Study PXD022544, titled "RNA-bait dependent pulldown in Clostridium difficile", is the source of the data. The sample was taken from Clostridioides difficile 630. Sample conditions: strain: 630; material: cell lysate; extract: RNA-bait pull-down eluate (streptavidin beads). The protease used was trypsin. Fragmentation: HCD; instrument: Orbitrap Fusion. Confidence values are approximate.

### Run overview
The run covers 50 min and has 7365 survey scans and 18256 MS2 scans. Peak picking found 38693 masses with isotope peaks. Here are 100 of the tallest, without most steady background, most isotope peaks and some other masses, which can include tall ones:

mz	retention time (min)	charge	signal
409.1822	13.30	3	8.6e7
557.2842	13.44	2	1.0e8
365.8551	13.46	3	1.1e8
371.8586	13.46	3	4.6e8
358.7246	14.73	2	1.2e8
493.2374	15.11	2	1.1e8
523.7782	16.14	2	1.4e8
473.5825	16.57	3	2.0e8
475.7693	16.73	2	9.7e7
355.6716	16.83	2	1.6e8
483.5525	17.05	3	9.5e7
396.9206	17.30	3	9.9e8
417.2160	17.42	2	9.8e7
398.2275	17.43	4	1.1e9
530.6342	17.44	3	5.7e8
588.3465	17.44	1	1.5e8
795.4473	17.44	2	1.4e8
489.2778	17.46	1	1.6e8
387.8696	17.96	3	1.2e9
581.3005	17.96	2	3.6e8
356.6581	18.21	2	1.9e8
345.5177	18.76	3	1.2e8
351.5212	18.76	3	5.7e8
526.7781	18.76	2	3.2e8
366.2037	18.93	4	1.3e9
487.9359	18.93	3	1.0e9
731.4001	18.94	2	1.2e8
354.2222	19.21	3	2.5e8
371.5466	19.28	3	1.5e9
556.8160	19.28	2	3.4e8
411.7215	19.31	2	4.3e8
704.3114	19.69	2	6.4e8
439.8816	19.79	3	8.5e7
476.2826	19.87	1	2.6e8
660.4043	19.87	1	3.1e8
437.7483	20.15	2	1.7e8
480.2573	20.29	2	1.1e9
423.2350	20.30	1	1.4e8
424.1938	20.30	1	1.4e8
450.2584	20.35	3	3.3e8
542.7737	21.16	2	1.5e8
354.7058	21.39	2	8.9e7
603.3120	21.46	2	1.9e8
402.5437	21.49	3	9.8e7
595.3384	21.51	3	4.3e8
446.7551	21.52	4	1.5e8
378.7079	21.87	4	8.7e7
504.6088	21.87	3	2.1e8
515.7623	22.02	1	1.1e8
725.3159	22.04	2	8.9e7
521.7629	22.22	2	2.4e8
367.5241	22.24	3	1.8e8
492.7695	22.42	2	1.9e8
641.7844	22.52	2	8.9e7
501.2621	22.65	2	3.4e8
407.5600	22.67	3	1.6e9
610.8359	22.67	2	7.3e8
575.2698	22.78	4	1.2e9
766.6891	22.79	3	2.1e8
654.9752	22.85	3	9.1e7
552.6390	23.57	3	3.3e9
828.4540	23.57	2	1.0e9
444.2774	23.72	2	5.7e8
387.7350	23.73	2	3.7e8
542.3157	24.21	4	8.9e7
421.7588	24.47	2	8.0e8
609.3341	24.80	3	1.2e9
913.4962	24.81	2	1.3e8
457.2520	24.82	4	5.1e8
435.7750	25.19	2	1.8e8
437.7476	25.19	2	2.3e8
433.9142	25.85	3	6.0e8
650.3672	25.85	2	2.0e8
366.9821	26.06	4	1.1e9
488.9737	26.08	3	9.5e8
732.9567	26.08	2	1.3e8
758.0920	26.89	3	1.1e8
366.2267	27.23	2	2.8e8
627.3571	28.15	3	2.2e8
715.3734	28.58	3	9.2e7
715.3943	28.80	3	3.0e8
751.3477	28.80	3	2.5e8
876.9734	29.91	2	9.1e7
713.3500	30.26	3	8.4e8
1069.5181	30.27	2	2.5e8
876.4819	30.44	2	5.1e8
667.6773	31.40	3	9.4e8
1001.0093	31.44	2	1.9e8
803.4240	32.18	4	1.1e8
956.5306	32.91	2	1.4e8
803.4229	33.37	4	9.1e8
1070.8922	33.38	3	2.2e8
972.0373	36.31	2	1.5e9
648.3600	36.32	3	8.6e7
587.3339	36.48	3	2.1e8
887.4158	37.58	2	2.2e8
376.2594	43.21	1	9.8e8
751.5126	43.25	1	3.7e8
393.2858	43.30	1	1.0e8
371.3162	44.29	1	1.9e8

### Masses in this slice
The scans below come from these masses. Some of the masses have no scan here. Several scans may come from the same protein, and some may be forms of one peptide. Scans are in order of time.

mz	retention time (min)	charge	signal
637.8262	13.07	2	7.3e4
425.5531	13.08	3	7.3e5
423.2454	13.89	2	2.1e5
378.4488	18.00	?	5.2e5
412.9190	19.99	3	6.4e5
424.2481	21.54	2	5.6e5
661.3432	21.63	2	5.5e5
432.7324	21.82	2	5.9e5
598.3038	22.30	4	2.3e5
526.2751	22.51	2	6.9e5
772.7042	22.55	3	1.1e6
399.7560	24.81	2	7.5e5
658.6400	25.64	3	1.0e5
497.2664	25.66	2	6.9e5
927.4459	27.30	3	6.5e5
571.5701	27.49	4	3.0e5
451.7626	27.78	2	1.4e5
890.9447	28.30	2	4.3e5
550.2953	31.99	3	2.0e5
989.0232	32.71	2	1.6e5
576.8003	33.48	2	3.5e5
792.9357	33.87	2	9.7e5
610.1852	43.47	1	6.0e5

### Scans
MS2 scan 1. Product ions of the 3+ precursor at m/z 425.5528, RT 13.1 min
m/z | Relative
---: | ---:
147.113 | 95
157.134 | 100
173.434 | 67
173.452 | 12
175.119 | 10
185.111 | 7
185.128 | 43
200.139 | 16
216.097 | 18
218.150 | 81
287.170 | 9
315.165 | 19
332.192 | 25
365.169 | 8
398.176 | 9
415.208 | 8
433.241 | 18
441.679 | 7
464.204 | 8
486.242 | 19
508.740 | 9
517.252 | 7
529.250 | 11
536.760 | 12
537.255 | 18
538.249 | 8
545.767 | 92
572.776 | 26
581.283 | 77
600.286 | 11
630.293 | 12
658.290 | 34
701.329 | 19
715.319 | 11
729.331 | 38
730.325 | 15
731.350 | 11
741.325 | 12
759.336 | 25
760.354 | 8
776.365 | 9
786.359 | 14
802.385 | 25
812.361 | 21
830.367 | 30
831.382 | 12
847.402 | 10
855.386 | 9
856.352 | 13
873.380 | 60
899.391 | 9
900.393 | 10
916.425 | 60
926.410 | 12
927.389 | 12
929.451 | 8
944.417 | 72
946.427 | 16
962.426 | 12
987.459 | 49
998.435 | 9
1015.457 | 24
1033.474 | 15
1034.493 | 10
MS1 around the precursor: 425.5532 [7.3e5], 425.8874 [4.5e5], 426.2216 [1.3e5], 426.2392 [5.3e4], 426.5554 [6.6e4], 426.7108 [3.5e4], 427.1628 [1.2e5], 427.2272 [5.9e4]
Plausible peptides:
1. LAGSNRNETNAK, confident
From: Cell surface protein cwp84 (cwp84, Q183M1)
Fragment assignments:
147.113 → y1+
157.134 → a2+
185.128 → b2+
200.139 → y2-H2O+
216.097 → int(TN)
218.150 → y2+
315.165 → y3-NH3+
332.192 → y3+
433.241 → y4+
508.740 → y9-NH3++
517.252 → y9++
529.250 → b10++
536.760 → y10-H2O++
537.255 → y10-NH3++
545.767 → y10++
572.776 → y11-NH3++
581.283 → y11++
929.451 → y8-NH3+

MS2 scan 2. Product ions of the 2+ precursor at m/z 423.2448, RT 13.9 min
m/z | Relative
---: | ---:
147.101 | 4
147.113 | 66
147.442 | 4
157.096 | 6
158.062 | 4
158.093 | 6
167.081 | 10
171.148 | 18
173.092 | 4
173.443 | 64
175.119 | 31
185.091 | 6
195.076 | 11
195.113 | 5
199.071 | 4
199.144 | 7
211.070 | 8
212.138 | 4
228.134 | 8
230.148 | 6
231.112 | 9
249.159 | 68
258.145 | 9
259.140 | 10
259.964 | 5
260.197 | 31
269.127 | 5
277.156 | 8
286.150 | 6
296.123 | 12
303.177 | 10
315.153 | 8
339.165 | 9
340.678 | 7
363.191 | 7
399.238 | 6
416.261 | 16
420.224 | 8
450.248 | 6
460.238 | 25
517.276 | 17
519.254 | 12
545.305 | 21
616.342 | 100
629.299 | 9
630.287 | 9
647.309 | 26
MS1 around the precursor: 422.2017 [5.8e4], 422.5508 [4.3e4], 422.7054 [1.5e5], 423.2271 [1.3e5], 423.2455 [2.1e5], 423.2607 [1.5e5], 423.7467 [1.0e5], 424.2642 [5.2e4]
Plausible peptides:
1. TKAELQR, leaning
2. TKAEIQR, doubtful
From: Cell surface protein cwp84 (cwp84, Q183M1)
Fragment assignments, taking the likeliest candidate:
158.093 → y1-NH3+
175.119 → y1+
212.138 → b2-H2O+
230.148 → b2+
286.150 → y2-NH3+
303.177 → y2+
399.238 → y3-NH3+
416.261 → y3+
545.305 → y4+
616.342 → y5+

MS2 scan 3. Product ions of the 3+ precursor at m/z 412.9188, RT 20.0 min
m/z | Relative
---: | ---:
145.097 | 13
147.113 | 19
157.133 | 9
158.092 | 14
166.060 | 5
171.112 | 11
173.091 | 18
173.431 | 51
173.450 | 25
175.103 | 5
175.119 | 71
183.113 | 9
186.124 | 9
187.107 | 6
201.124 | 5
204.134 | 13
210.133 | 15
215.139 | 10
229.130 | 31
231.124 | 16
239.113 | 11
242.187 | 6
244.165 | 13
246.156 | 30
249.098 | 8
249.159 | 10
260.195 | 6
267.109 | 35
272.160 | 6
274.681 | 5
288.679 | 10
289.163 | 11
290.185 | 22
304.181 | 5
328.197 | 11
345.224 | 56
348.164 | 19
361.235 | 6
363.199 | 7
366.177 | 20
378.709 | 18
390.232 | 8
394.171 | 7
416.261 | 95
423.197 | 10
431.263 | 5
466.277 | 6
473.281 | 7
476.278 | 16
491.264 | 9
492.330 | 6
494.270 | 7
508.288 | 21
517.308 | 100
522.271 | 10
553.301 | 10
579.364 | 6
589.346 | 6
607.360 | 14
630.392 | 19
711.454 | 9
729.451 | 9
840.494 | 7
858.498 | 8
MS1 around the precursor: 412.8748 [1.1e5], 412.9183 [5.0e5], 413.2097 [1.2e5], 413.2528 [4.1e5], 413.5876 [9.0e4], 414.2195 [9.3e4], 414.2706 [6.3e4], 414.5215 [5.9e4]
Plausible peptides:
1. LKHEVLTAVAR, confident
From: Iron-dependent hydrogenase (CD630_08940, Q18A86)
Fragment assignments:
145.097 → int(TA-CO)
158.092 → y1-NH3+
171.112 → int(AV)
173.091 → int(TA)
175.119 → y1+
215.139 → int(LT)
229.130 → y2-NH3+
239.113 → int(HE-CO)
242.187 → b2+
246.156 → y2+
249.098 → int(HE-H2O)
267.109 → int(HE)
272.160 → int(TAV)
304.181 → b5++
328.197 → y3-NH3+
345.224 → y3+
348.164 → int(HEV-H2O)
361.235 → b3-H2O+
366.177 → int(HEV)
416.261 → y4+
491.264 → b4-NH3+
494.270 → int(KHEV)
508.288 → b4+
517.308 → y5+
579.364 → a5+
589.346 → b5-H2O+
607.360 → b5+
630.392 → y6+
711.454 → y7-H2O+
840.494 → y8-H2O+
858.498 → y8+

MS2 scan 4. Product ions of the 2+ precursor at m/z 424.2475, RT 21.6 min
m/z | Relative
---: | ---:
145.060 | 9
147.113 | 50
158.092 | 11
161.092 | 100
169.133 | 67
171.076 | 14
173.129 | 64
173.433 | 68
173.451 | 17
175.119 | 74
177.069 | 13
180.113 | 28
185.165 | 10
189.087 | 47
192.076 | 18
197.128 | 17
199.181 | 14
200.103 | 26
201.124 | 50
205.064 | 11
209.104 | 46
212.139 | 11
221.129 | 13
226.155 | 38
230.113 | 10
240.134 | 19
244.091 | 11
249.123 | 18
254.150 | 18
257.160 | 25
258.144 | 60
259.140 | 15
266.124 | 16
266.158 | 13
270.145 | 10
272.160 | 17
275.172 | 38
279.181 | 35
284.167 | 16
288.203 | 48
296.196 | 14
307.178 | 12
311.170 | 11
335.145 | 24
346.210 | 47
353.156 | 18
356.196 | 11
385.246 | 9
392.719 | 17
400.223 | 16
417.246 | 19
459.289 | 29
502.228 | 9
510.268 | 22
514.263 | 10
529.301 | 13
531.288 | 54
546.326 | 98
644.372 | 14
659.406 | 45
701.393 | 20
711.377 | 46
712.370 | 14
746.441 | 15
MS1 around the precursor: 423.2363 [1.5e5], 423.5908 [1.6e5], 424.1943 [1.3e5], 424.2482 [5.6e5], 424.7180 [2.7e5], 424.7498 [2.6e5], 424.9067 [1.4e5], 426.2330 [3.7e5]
Plausible peptides:
1. TSISLAQK, confident
From: Cell surface protein cwp84 (cwp84, Q183M1)
Fragment assignments:
147.113 → y1+
161.092 → a2+
171.076 → b2-H2O+
189.087 → b2+
254.150 → int(SLA-H2O)
257.160 → y2-H2O+
258.144 → y2-NH3+
272.160 → int(SLA)
275.172 → y2+
346.210 → y3+
385.246 → int(ISLA)
459.289 → y4+
529.301 → y5-NH3+
546.326 → y5+
659.406 → y6+
746.441 → y7+

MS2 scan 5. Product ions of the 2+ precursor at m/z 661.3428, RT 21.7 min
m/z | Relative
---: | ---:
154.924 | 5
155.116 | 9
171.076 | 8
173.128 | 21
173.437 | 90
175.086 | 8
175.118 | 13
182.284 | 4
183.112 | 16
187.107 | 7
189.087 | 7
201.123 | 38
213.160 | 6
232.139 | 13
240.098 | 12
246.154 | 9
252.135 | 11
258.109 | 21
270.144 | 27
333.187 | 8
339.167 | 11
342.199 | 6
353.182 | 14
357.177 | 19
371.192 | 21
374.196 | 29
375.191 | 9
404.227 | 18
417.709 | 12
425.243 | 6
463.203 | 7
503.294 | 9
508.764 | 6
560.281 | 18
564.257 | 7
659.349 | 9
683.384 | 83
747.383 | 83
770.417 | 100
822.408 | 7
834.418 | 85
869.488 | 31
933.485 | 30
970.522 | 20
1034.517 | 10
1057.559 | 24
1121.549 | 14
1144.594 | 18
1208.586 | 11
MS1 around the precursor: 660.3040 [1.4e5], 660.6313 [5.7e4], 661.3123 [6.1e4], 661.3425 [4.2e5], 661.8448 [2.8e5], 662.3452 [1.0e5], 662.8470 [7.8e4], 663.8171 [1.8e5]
Plausible peptides:
1. ISSTVSPM(ox)VATGR, confident
From: Iron-dependent hydrogenase (CD630_08940, Q18A86)
Fragment assignments:
171.076 → int(ST-H2O)
173.128 → a2+
175.118 → y1+
183.112 → b2-H2O+
187.107 → int(VS)
189.087 → int(ST)
201.123 → b2+
232.139 → y2+
270.144 → b3-H2O+
333.187 → y3+
371.192 → b4-H2O+
374.196 → y7++
404.227 → y4+
417.709 → y8++
503.294 → y5+
508.764 → y10-H2O++
683.384 → y7-CH4SO+
747.383 → y7+
770.417 → y8-CH4SO+
834.418 → y8+
869.488 → y9-CH4SO+
933.485 → y9+
1034.517 → y10+
1057.559 → y11-CH4SO+
1121.549 → y11+
1144.594 → y12-CH4SO+
1208.586 → y12+

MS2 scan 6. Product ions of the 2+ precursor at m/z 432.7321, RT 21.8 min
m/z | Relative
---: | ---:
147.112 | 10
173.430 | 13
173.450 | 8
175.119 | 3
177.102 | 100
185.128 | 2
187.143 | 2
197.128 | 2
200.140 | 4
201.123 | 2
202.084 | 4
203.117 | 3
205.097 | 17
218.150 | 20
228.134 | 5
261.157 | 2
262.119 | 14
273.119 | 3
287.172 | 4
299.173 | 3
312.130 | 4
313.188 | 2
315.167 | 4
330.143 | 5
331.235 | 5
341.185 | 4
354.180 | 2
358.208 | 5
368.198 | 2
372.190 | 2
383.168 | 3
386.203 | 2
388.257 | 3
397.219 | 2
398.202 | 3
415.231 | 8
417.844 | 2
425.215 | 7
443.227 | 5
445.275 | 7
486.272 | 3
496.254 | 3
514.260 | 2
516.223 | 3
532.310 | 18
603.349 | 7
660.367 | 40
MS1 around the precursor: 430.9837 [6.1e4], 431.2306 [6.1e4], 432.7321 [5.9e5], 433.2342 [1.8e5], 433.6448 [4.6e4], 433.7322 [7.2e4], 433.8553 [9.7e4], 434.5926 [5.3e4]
Plausible peptides:
1. GFGASGGLAK, confident
From: Iron-dependent hydrogenase (CD630_08940, Q18A86)
Fragment assignments:
147.112 → y1+
177.102 → a2+
185.128 → int(LA)
200.140 → y2-H2O+
201.123 → y2-NH3+
202.084 → int(SGG)
205.097 → b2+
218.150 → y2+
228.134 → int(GGL)
262.119 → b3+
273.119 → int(GASG)
299.173 → int(GGLA)
315.167 → int(SGGL)
331.235 → y3+
388.257 → y4+
445.275 → y5+
516.223 → b7-H2O+
532.310 → y6+
603.349 → y7+
660.367 → y8+

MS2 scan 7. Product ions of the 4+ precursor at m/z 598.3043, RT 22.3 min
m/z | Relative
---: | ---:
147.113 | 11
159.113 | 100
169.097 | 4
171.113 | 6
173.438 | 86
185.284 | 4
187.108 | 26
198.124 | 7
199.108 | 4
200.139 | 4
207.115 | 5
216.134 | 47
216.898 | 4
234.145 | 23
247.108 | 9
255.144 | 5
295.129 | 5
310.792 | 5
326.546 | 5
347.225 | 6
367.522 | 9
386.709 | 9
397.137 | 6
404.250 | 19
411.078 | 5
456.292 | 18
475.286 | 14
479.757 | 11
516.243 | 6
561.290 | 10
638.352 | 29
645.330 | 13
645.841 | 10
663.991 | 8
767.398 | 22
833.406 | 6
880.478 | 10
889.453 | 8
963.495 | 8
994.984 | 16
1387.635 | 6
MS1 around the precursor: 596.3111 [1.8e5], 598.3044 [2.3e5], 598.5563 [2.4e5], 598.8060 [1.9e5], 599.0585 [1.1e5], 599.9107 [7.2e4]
Plausible peptides:
1. SVSKPDSDKKM(ox)YQLEYAGLSK, confident
From: Cell surface protein cwp84 (cwp84, Q183M1)
Fragment assignments:
147.113 → y1+
159.113 → a2+
169.097 → b2-H2O+
171.113 → int(GL)
187.108 → b2+
216.134 → y2-H2O+
234.145 → y2+
347.225 → y3+
404.250 → y4+
475.286 → y5+
638.352 → y6+
767.398 → y7+
880.478 → y8+
994.984 → y17++

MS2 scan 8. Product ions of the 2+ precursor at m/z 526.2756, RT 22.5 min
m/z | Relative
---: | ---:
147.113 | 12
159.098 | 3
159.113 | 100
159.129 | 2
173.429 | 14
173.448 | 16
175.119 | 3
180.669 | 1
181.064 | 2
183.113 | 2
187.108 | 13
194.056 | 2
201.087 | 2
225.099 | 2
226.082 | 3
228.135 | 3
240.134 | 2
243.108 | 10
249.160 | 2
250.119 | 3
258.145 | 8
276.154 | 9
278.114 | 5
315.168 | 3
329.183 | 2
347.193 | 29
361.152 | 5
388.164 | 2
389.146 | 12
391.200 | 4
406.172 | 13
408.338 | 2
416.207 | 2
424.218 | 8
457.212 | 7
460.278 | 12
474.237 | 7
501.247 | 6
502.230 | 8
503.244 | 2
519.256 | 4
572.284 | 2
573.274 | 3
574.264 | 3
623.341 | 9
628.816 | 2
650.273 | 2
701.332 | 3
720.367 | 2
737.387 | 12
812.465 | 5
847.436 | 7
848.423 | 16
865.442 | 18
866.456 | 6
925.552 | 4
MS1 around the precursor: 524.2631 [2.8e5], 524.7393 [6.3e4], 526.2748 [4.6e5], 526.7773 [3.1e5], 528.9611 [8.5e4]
Plausible peptides:
1. SVQNYIAEK, confident
From: Iron-dependent hydrogenase (CD630_08940, Q18A86)
Fragment assignments:
147.113 → y1+
159.113 → a2+
187.108 → b2+
201.087 → int(AE)
228.135 → int(VQ)
243.108 → int(QN)
250.119 → int(NY-CO)
258.145 → y2-H2O+
276.154 → y2+
278.114 → int(NY)
315.168 → b3+
329.183 → y3-H2O+
347.193 → y3+
391.200 → int(NYI)
406.172 → int(QNY)
424.218 → y7-H2O++
460.278 → y4+
519.256 → int(QNYI)
574.264 → b5-H2O+
623.341 → y5+
737.387 → y6+
847.436 → y7-H2O+
848.423 → y7-NH3+
865.442 → y7+

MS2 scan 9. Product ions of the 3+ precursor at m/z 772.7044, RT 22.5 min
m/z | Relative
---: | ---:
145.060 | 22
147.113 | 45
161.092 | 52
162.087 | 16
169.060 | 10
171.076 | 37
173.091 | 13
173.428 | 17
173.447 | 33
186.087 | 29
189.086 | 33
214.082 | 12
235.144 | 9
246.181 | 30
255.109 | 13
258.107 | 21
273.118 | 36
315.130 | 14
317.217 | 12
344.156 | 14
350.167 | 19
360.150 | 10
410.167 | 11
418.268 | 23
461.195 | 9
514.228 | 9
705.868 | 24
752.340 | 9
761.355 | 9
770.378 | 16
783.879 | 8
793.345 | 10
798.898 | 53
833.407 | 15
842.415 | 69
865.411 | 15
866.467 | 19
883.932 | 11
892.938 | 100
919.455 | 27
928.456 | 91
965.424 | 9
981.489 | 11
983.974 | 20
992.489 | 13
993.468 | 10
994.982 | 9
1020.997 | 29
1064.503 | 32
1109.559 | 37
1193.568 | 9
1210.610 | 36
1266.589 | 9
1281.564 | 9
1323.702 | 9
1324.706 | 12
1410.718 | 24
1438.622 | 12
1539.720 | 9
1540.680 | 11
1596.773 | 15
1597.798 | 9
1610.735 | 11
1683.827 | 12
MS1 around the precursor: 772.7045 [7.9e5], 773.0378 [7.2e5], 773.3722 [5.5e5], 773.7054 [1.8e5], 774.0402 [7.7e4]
Plausible peptides:
1. TSSGQATSGESLTGADRYETAVK, confident
From: Cell surface protein cwp84 (cwp84, Q183M1)
Fragment assignments:
145.060 → int(SG)
147.113 → y1+
161.092 → a2+
171.076 → b2-H2O+
173.091 → int(AT)
186.087 → int(GQ)
189.086 → b2+
246.181 → y2+
255.109 → int(SGQ-H2O)
258.107 → b3-H2O+
273.118 → int(SGQ)
315.130 → b4-H2O+
317.217 → y3+
344.156 → int(SGQA)
360.150 → int(SSGQ)
418.268 → y4+
461.195 → b5+
514.228 → b6-H2O+
705.868 → y13++
770.378 → y14++
798.898 → y15++
833.407 → y16-H2O++
842.415 → y16++
866.467 → y7+
883.932 → y17-H2O++
892.938 → y17++
919.455 → y18-H2O++
928.456 → y18++
981.489 → y8+
983.974 → y19-NH3++
992.489 → y19++
1020.997 → y20++
1064.503 → y21++
1109.559 → y10+
1193.568 → y11-NH3+
1210.610 → y11+
1323.702 → y12+
1324.706 → y12+ iso1
1410.718 → y13+
1596.773 → y15+
1683.827 → y16+

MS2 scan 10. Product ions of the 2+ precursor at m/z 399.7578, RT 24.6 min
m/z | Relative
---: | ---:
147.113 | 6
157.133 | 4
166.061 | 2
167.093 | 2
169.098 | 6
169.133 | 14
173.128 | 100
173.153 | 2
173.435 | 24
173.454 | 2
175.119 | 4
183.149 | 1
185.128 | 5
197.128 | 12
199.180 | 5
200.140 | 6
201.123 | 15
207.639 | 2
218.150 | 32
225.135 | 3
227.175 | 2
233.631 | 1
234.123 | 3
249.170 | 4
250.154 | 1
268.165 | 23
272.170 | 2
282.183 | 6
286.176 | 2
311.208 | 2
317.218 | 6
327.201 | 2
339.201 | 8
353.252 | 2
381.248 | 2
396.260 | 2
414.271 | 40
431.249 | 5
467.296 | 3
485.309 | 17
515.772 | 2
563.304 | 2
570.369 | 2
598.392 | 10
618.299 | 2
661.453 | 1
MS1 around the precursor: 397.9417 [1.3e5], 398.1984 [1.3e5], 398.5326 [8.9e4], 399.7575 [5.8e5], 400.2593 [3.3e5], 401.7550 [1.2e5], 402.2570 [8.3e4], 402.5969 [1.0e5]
Plausible peptides:
1. SLIAPVAK, confident
From: Iron-dependent hydrogenase (CD630_08940, Q18A86)
Fragment assignments:
147.113 → y1+
157.133 → int(IA-CO)
169.098 → int(AP)
169.133 → int(PV-CO)
173.128 → a2+
185.128 → int(IA)
197.128 → int(PV)
199.180 → int(LI-CO)
200.140 → y2-H2O+
201.123 → b2+
207.639 → y4++
218.150 → y2+
227.175 → int(LI)
268.165 → int(APV)
282.183 → int(IAP)
317.218 → y3+
339.201 → int(APVA)
381.248 → int(IAPV)
396.260 → y4-H2O+
414.271 → y4+
485.309 → y5+
598.392 → y6+

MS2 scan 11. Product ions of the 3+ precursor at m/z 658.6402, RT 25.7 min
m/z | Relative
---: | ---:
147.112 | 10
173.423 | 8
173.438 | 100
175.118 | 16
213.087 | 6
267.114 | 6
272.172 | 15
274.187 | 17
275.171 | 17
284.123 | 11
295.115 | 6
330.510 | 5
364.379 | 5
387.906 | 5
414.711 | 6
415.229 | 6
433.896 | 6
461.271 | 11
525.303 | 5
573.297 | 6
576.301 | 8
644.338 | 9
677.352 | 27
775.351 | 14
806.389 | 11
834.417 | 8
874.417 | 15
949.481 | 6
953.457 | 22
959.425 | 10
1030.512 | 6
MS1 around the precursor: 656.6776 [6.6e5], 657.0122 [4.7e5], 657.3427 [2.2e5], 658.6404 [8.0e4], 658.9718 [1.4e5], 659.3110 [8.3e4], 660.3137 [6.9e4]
Plausible peptides:
1. DSEKLDSVM(ox)FETDSVGAK, confident
From: Cell surface protein cwp84 (cwp84, Q183M1)
Fragment assignments:
147.112 → y1+
275.171 → y3+
461.271 → y5+
573.297 → b5+
576.301 → y6+
677.352 → y7+
775.351 → b7+
806.389 → y8+
874.417 → b8+
953.457 → y9+

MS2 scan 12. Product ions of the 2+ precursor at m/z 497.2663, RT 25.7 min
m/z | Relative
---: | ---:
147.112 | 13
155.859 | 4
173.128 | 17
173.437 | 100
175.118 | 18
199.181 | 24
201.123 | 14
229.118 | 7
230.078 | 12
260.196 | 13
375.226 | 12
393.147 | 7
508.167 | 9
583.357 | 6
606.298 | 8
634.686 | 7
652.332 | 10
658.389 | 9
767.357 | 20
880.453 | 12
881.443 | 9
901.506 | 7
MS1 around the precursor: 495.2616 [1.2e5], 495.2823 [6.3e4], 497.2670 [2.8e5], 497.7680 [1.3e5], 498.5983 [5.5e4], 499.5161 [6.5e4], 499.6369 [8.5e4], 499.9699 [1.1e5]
Plausible peptides:
1. ILDNYDLK, confident
From: Aspartate-semialdehyde dehydrogenase (asd, Q17ZW9)
Fragment assignments:
147.112 → y1+
199.181 → a2+
260.196 → y2+
375.226 → y3+
508.167 → int(DNYD)
652.332 → y5+
767.357 → y6+
880.453 → y7+

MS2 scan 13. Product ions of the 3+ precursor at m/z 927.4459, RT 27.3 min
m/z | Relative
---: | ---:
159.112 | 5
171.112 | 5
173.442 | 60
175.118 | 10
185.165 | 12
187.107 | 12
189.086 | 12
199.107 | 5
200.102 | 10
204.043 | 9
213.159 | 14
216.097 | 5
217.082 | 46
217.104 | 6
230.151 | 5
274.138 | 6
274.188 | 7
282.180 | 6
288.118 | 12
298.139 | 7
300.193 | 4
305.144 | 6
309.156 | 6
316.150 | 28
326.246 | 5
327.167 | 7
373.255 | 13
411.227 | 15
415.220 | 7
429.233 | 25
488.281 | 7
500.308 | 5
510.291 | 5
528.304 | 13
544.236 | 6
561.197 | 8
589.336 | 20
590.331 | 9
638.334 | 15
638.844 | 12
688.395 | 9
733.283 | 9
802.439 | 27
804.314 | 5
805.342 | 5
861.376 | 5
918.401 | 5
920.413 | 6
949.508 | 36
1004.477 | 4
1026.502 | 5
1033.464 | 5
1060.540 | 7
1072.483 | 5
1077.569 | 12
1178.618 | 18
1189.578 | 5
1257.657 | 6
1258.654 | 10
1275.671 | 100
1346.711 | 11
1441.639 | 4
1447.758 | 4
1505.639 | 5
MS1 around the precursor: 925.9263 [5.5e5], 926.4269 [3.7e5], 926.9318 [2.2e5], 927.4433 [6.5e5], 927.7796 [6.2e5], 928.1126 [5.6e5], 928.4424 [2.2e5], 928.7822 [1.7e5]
Plausible peptides:
1. SEAQGATKPSNM(ox)DTAPTQFNVTDVVR, confident
From: Cell surface protein cwp84 (cwp84, Q183M1)
Fragment assignments:
171.112 → int(PT-CO)
175.118 → y1+
189.086 → a2+
199.107 → int(PT)
200.102 → int(AQ)
217.082 → b2+
230.151 → int(TK)
274.188 → y2+
288.118 → b3+
298.139 → int(VTD-H2O)
309.156 → int(PTQ-H2O)
316.150 → int(VTD)
327.167 → int(PTQ)
373.255 → y3+
415.220 → int(VTDV)
488.281 → y4+
544.236 → b6+
561.197 → int(PSNM(ox)D)
589.336 → y5+
638.334 → y11++
688.395 → y6+
802.439 → y7+
949.508 → y8+
1004.477 → y18++
1060.540 → y9-NH3+
1077.569 → y9+
1178.618 → y10+
1257.657 → y11-H2O+
1258.654 → y11-NH3+
1275.671 → y11+
1346.711 → y12+
1447.758 → y13+
1505.639 → b15+

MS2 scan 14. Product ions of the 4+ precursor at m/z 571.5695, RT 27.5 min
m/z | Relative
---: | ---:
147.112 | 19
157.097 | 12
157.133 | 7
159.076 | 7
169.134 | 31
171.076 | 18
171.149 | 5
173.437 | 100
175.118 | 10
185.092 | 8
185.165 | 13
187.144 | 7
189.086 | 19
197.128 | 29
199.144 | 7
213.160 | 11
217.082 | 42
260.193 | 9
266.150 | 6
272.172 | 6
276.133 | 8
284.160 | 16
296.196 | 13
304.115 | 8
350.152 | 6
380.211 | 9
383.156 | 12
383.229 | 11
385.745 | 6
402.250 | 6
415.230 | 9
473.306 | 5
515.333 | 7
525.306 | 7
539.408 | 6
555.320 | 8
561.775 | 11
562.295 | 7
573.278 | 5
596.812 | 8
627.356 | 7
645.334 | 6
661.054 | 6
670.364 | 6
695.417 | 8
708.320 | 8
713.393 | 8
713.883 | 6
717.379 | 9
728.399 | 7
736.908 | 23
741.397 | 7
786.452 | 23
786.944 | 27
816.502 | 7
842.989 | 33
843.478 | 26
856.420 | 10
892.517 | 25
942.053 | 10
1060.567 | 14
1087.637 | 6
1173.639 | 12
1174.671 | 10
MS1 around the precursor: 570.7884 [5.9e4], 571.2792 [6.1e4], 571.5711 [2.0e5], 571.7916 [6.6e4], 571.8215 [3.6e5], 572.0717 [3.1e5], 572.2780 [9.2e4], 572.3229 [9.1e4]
Plausible peptides:
1. TDSPVVLVGNKLDESQKNVLK, tentative
2. TDSPVVIVGNKLDESQKNVLK, tentative
From: Cell surface protein cwp84 (cwp84, Q183M1)
Fragment assignments, taking the likeliest candidate:
147.112 → y1+
189.086 → a2+
217.082 → b2+
260.193 → y2+
266.150 → int(SPV-H2O)
284.160 → int(SPV)
296.196 → int(PVV)
304.115 → b3+
383.156 → b4-H2O+
383.229 → int(SPVV)
473.306 → y4+
728.399 → y13-NH3++
736.908 → y13++
786.452 → y14++
816.502 → y7+
842.989 → y15++
892.517 → y16++
942.053 → y17++
1060.567 → y9+
1173.639 → y10+

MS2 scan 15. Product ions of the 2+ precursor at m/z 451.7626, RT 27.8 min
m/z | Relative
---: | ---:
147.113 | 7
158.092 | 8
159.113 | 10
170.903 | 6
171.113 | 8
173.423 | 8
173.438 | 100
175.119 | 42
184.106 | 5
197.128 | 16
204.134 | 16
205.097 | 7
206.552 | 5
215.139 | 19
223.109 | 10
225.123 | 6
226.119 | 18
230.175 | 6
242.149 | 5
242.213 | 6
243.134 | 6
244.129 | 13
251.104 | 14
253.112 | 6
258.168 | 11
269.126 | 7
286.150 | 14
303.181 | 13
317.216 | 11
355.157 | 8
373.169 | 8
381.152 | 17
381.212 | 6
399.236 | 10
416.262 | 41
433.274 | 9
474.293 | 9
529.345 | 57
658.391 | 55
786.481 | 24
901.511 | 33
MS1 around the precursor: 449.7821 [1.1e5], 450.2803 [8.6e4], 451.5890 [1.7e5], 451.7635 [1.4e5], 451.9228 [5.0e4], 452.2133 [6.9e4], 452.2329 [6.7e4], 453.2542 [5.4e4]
Plausible peptides:
1. MIELIQR, fairly confident
From: Uncharacterized protein (SAMEA1710456_02471, A0AAX3H2K0)
Fragment assignments:
158.092 → y1-NH3+
175.119 → y1+
286.150 → y2-NH3+
303.181 → y2+
399.236 → y3-NH3+
416.262 → y3+
529.345 → y4+
658.391 → y5+

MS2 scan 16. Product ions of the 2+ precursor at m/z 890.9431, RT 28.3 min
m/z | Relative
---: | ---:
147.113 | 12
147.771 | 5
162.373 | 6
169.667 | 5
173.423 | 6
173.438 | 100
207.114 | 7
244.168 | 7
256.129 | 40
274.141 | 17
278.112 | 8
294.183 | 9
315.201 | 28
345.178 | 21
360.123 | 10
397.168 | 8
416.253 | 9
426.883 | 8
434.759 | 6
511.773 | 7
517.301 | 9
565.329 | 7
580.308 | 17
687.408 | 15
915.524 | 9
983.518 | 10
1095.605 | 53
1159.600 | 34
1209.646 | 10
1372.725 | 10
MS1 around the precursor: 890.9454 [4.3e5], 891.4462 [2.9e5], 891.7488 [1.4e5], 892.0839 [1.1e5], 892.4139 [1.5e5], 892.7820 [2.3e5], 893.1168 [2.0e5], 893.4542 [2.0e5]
Plausible peptides:
1. SSVAYNPM(ox)DLGLTTPAK, confident
From: Cell surface protein cwp84 (cwp84, Q183M1)
Fragment assignments:
147.113 → y1+
256.129 → b3-H2O+
274.141 → b3+
278.112 → int(YN)
315.201 → y3+
345.178 → b4+
360.123 → int(PM(ox)D)
416.253 → y4+
517.301 → y5+
580.308 → y11++
687.408 → y7+
915.524 → y9+
1095.605 → y11-CH4SO+
1159.600 → y11+
1209.646 → y12-CH4SO+
1372.725 → y13-CH4SO+

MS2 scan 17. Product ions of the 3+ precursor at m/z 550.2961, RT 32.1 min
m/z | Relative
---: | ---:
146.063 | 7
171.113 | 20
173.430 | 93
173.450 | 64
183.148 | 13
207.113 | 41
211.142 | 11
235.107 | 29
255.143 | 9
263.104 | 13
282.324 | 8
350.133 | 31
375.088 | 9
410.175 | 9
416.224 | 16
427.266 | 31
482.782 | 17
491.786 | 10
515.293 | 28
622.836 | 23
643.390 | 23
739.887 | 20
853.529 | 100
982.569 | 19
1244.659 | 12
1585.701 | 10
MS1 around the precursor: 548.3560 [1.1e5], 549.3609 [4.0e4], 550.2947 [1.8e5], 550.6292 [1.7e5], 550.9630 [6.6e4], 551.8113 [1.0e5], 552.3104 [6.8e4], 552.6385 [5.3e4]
Plausible peptides:
1. GLSFDFEPIKVSGPR, confident
From: Iron-dependent hydrogenase (CD630_08940, Q18A86)
Fragment assignments:
171.113 → b2+
183.148 → int(PI-CO)
207.113 → int(SF-CO)
211.142 → int(PI)
235.107 → int(SF)
255.143 → y2-NH3+
263.104 → int(FD)
350.133 → int(SFD)
410.175 → int(FDF)
416.224 → y4+
427.266 → y8++
482.782 → y9-H2O++
491.786 → y9++
515.293 → y5+
622.836 → y11++
643.390 → y6+
739.887 → y13++
853.529 → y8+
982.569 → y9+
1244.659 → y11+

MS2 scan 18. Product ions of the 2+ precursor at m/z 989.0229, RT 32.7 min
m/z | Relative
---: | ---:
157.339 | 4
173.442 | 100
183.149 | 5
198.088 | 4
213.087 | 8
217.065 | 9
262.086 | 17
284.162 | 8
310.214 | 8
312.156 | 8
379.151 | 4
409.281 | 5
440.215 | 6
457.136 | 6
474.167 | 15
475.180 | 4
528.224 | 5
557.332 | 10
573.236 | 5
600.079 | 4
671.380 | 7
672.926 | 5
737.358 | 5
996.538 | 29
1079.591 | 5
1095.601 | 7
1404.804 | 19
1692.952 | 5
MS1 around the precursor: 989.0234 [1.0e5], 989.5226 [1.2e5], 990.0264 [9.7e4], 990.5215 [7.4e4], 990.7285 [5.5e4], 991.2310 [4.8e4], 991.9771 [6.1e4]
Plausible peptides:
1. M(ox)NPDVPLVVPEVNPEAIK, fairly confident
From: Aspartate-semialdehyde dehydrogenase (asd, Q17ZW9)
Fragment assignments:
198.088 → b2-CH4SO+
262.086 → b2+
310.214 → int(VPL)
312.156 → int(PDV)
409.281 → int(VPLV)
440.215 → int(PEVN)
457.136 → b4-NH3+
474.167 → b4+
557.332 → y5+
573.236 → b5+
671.380 → y6+
996.538 → y9+
1095.601 → y10+
1404.804 → y13+

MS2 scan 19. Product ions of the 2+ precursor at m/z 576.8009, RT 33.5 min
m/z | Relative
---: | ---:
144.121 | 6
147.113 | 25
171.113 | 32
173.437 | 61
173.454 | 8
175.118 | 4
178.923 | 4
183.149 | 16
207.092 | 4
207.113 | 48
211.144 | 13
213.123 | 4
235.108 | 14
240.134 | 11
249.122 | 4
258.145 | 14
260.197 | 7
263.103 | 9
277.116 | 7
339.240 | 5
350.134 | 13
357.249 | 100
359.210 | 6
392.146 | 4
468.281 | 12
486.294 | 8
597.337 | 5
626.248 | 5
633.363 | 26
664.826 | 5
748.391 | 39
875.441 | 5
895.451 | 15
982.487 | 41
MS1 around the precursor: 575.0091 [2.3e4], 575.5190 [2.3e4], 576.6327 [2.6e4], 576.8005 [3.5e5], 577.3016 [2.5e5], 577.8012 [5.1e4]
Compared with scan 17, this peptide measures about 496.28 Da lighter. The peaks in common include scan 17's b2+. Shifted by that mass: scan 17's y6+ to 147.113 (y1+ here), y8+ to 357.249 (y3+ here), y9+ to 486.294 (y4+ here), y11+ to 748.391 (y6+ here).
Plausible peptides:
1. GLSFDFEPIK, confident
From: Iron-dependent hydrogenase (CD630_08940, Q18A86)
Fragment assignments:
147.113 → y1+
171.113 → b2+
183.149 → int(PI-CO)
207.113 → int(SF-CO)
211.144 → int(PI)
235.108 → int(SF)
240.134 → b3-H2O+
249.122 → int(FE-CO)
258.145 → b3+
260.197 → y2+
263.103 → int(FD)
277.116 → int(FE)
339.240 → y3-H2O+
350.134 → int(SFD)
357.249 → y3+
392.146 → int(DFE)
468.281 → y4-H2O+
486.294 → y4+
633.363 → y5+
748.391 → y6+
895.451 → y7+
982.487 → y8+

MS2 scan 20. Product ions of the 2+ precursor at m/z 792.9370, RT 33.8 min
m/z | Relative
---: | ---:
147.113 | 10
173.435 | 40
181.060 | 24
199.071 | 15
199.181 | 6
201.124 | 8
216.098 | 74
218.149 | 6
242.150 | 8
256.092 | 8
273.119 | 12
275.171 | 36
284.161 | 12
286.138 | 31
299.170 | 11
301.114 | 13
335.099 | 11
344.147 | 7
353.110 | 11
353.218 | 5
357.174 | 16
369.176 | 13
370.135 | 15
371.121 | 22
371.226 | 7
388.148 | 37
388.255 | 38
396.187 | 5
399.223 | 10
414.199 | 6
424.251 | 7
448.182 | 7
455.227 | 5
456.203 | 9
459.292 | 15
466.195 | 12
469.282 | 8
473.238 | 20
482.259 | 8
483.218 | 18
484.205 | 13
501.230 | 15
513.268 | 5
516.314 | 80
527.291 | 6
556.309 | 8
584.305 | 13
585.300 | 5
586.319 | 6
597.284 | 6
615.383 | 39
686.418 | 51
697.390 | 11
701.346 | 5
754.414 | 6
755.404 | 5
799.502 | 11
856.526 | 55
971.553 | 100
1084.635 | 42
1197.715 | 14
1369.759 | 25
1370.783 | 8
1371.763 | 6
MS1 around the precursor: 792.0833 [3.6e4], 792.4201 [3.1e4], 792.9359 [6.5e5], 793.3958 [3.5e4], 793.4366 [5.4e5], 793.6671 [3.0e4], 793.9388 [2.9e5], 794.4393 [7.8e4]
Plausible peptides:
1. SQGDLIDGLAVGALGAK, confident
From: Cell surface protein cwp84 (cwp84, Q183M1)
Fragment assignments:
147.113 → y1+
199.071 → b2-NH3+
201.124 → y2-NH3+
216.098 → b2+
218.149 → y2+
242.150 → int(GLA)
256.092 → b3-NH3+
273.119 → b3+
275.171 → y3+
286.138 → int(GDL)
299.170 → int(AVGA)
301.114 → int(QGD)
357.174 → int(DGLA)
370.135 → b4-H2O+
371.121 → b4-NH3+
371.226 → y4-NH3+
388.148 → b4+
388.255 → y4+
399.223 → int(GDLI)
414.199 → int(QGDL)
459.292 → y5+
473.238 → a5+
483.218 → b5-H2O+
484.205 → b5-NH3+
501.230 → b5+
516.314 → y6+
597.284 → b6-NH3+
615.383 → y7+
686.418 → y8+
799.502 → y9+
856.526 → y10+
971.553 → y11+
1084.635 → y12+
1197.715 → y13+
1369.759 → y15+

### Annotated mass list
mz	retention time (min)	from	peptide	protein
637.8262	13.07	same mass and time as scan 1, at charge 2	LAGSNRNETNAK	cwp84
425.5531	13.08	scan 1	LAGSNRNETNAK	cwp84
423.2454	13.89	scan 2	TKAELQR (I or L uncertain)	cwp84
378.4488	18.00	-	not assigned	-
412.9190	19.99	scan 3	LKHEVLTAVAR	Iron-dependent hydrogenase (Q18A86)
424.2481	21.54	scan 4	TSISLAQK	cwp84
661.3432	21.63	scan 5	ISSTVSPM(ox)VATGR	Iron-dependent hydrogenase (Q18A86)
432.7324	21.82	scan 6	GFGASGGLAK	Iron-dependent hydrogenase (Q18A86)
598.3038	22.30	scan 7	SVSKPDSDKKM(ox)YQLEYAGLSK	cwp84
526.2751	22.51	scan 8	SVQNYIAEK	Iron-dependent hydrogenase (Q18A86)
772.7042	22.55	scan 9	TSSGQATSGESLTGADRYETAVK	cwp84
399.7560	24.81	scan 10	SLIAPVAK	Iron-dependent hydrogenase (Q18A86)
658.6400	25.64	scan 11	DSEKLDSVM(ox)FETDSVGAK	cwp84
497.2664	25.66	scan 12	ILDNYDLK	asd
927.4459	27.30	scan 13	SEAQGATKPSNM(ox)DTAPTQFNVTDVVR	cwp84
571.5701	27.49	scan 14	TDSPVVLVGNKLDESQKNVLK (I or L uncertain)	cwp84
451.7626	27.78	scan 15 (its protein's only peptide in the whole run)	MIELIQR	Uncharacterized protein (A0AAX3H2K0) (rests on one peptide)
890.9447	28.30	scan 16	SSVAYNPM(ox)DLGLTTPAK	cwp84
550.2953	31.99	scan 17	GLSFDFEPIKVSGPR	Iron-dependent hydrogenase (Q18A86)
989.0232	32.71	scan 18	M(ox)NPDVPLVVPEVNPEAIK	asd
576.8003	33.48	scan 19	GLSFDFEPIK	Iron-dependent hydrogenase (Q18A86)
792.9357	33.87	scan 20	SQGDLIDGLAVGALGAK	cwp84
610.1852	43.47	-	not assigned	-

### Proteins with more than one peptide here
- Scans 1, 2, 4, 7, 9, 11, 13, 14, 16 and 20: 10 peptides of Cell surface protein cwp84 (cwp84, Q183M1). These scans cover residues 92-108, 190-215, 326-346, 363-380, 496-518, 567-573, 614-621, 704-715 and 738-775 of its 803 residues.
- Scans 3, 5, 6, 8, 10, 17 and 19: 7 peptides of Iron-dependent hydrogenase (CD630_08940, Q18A86). These scans cover residues 11-21, 210-217, 310-322 and 392-425 of its 498 residues.
- Scans 12 and 18: 2 peptides of Aspartate-semialdehyde dehydrogenase (asd, Q17ZW9). These scans cover residues 103-120 and 217-224 of its 333 residues.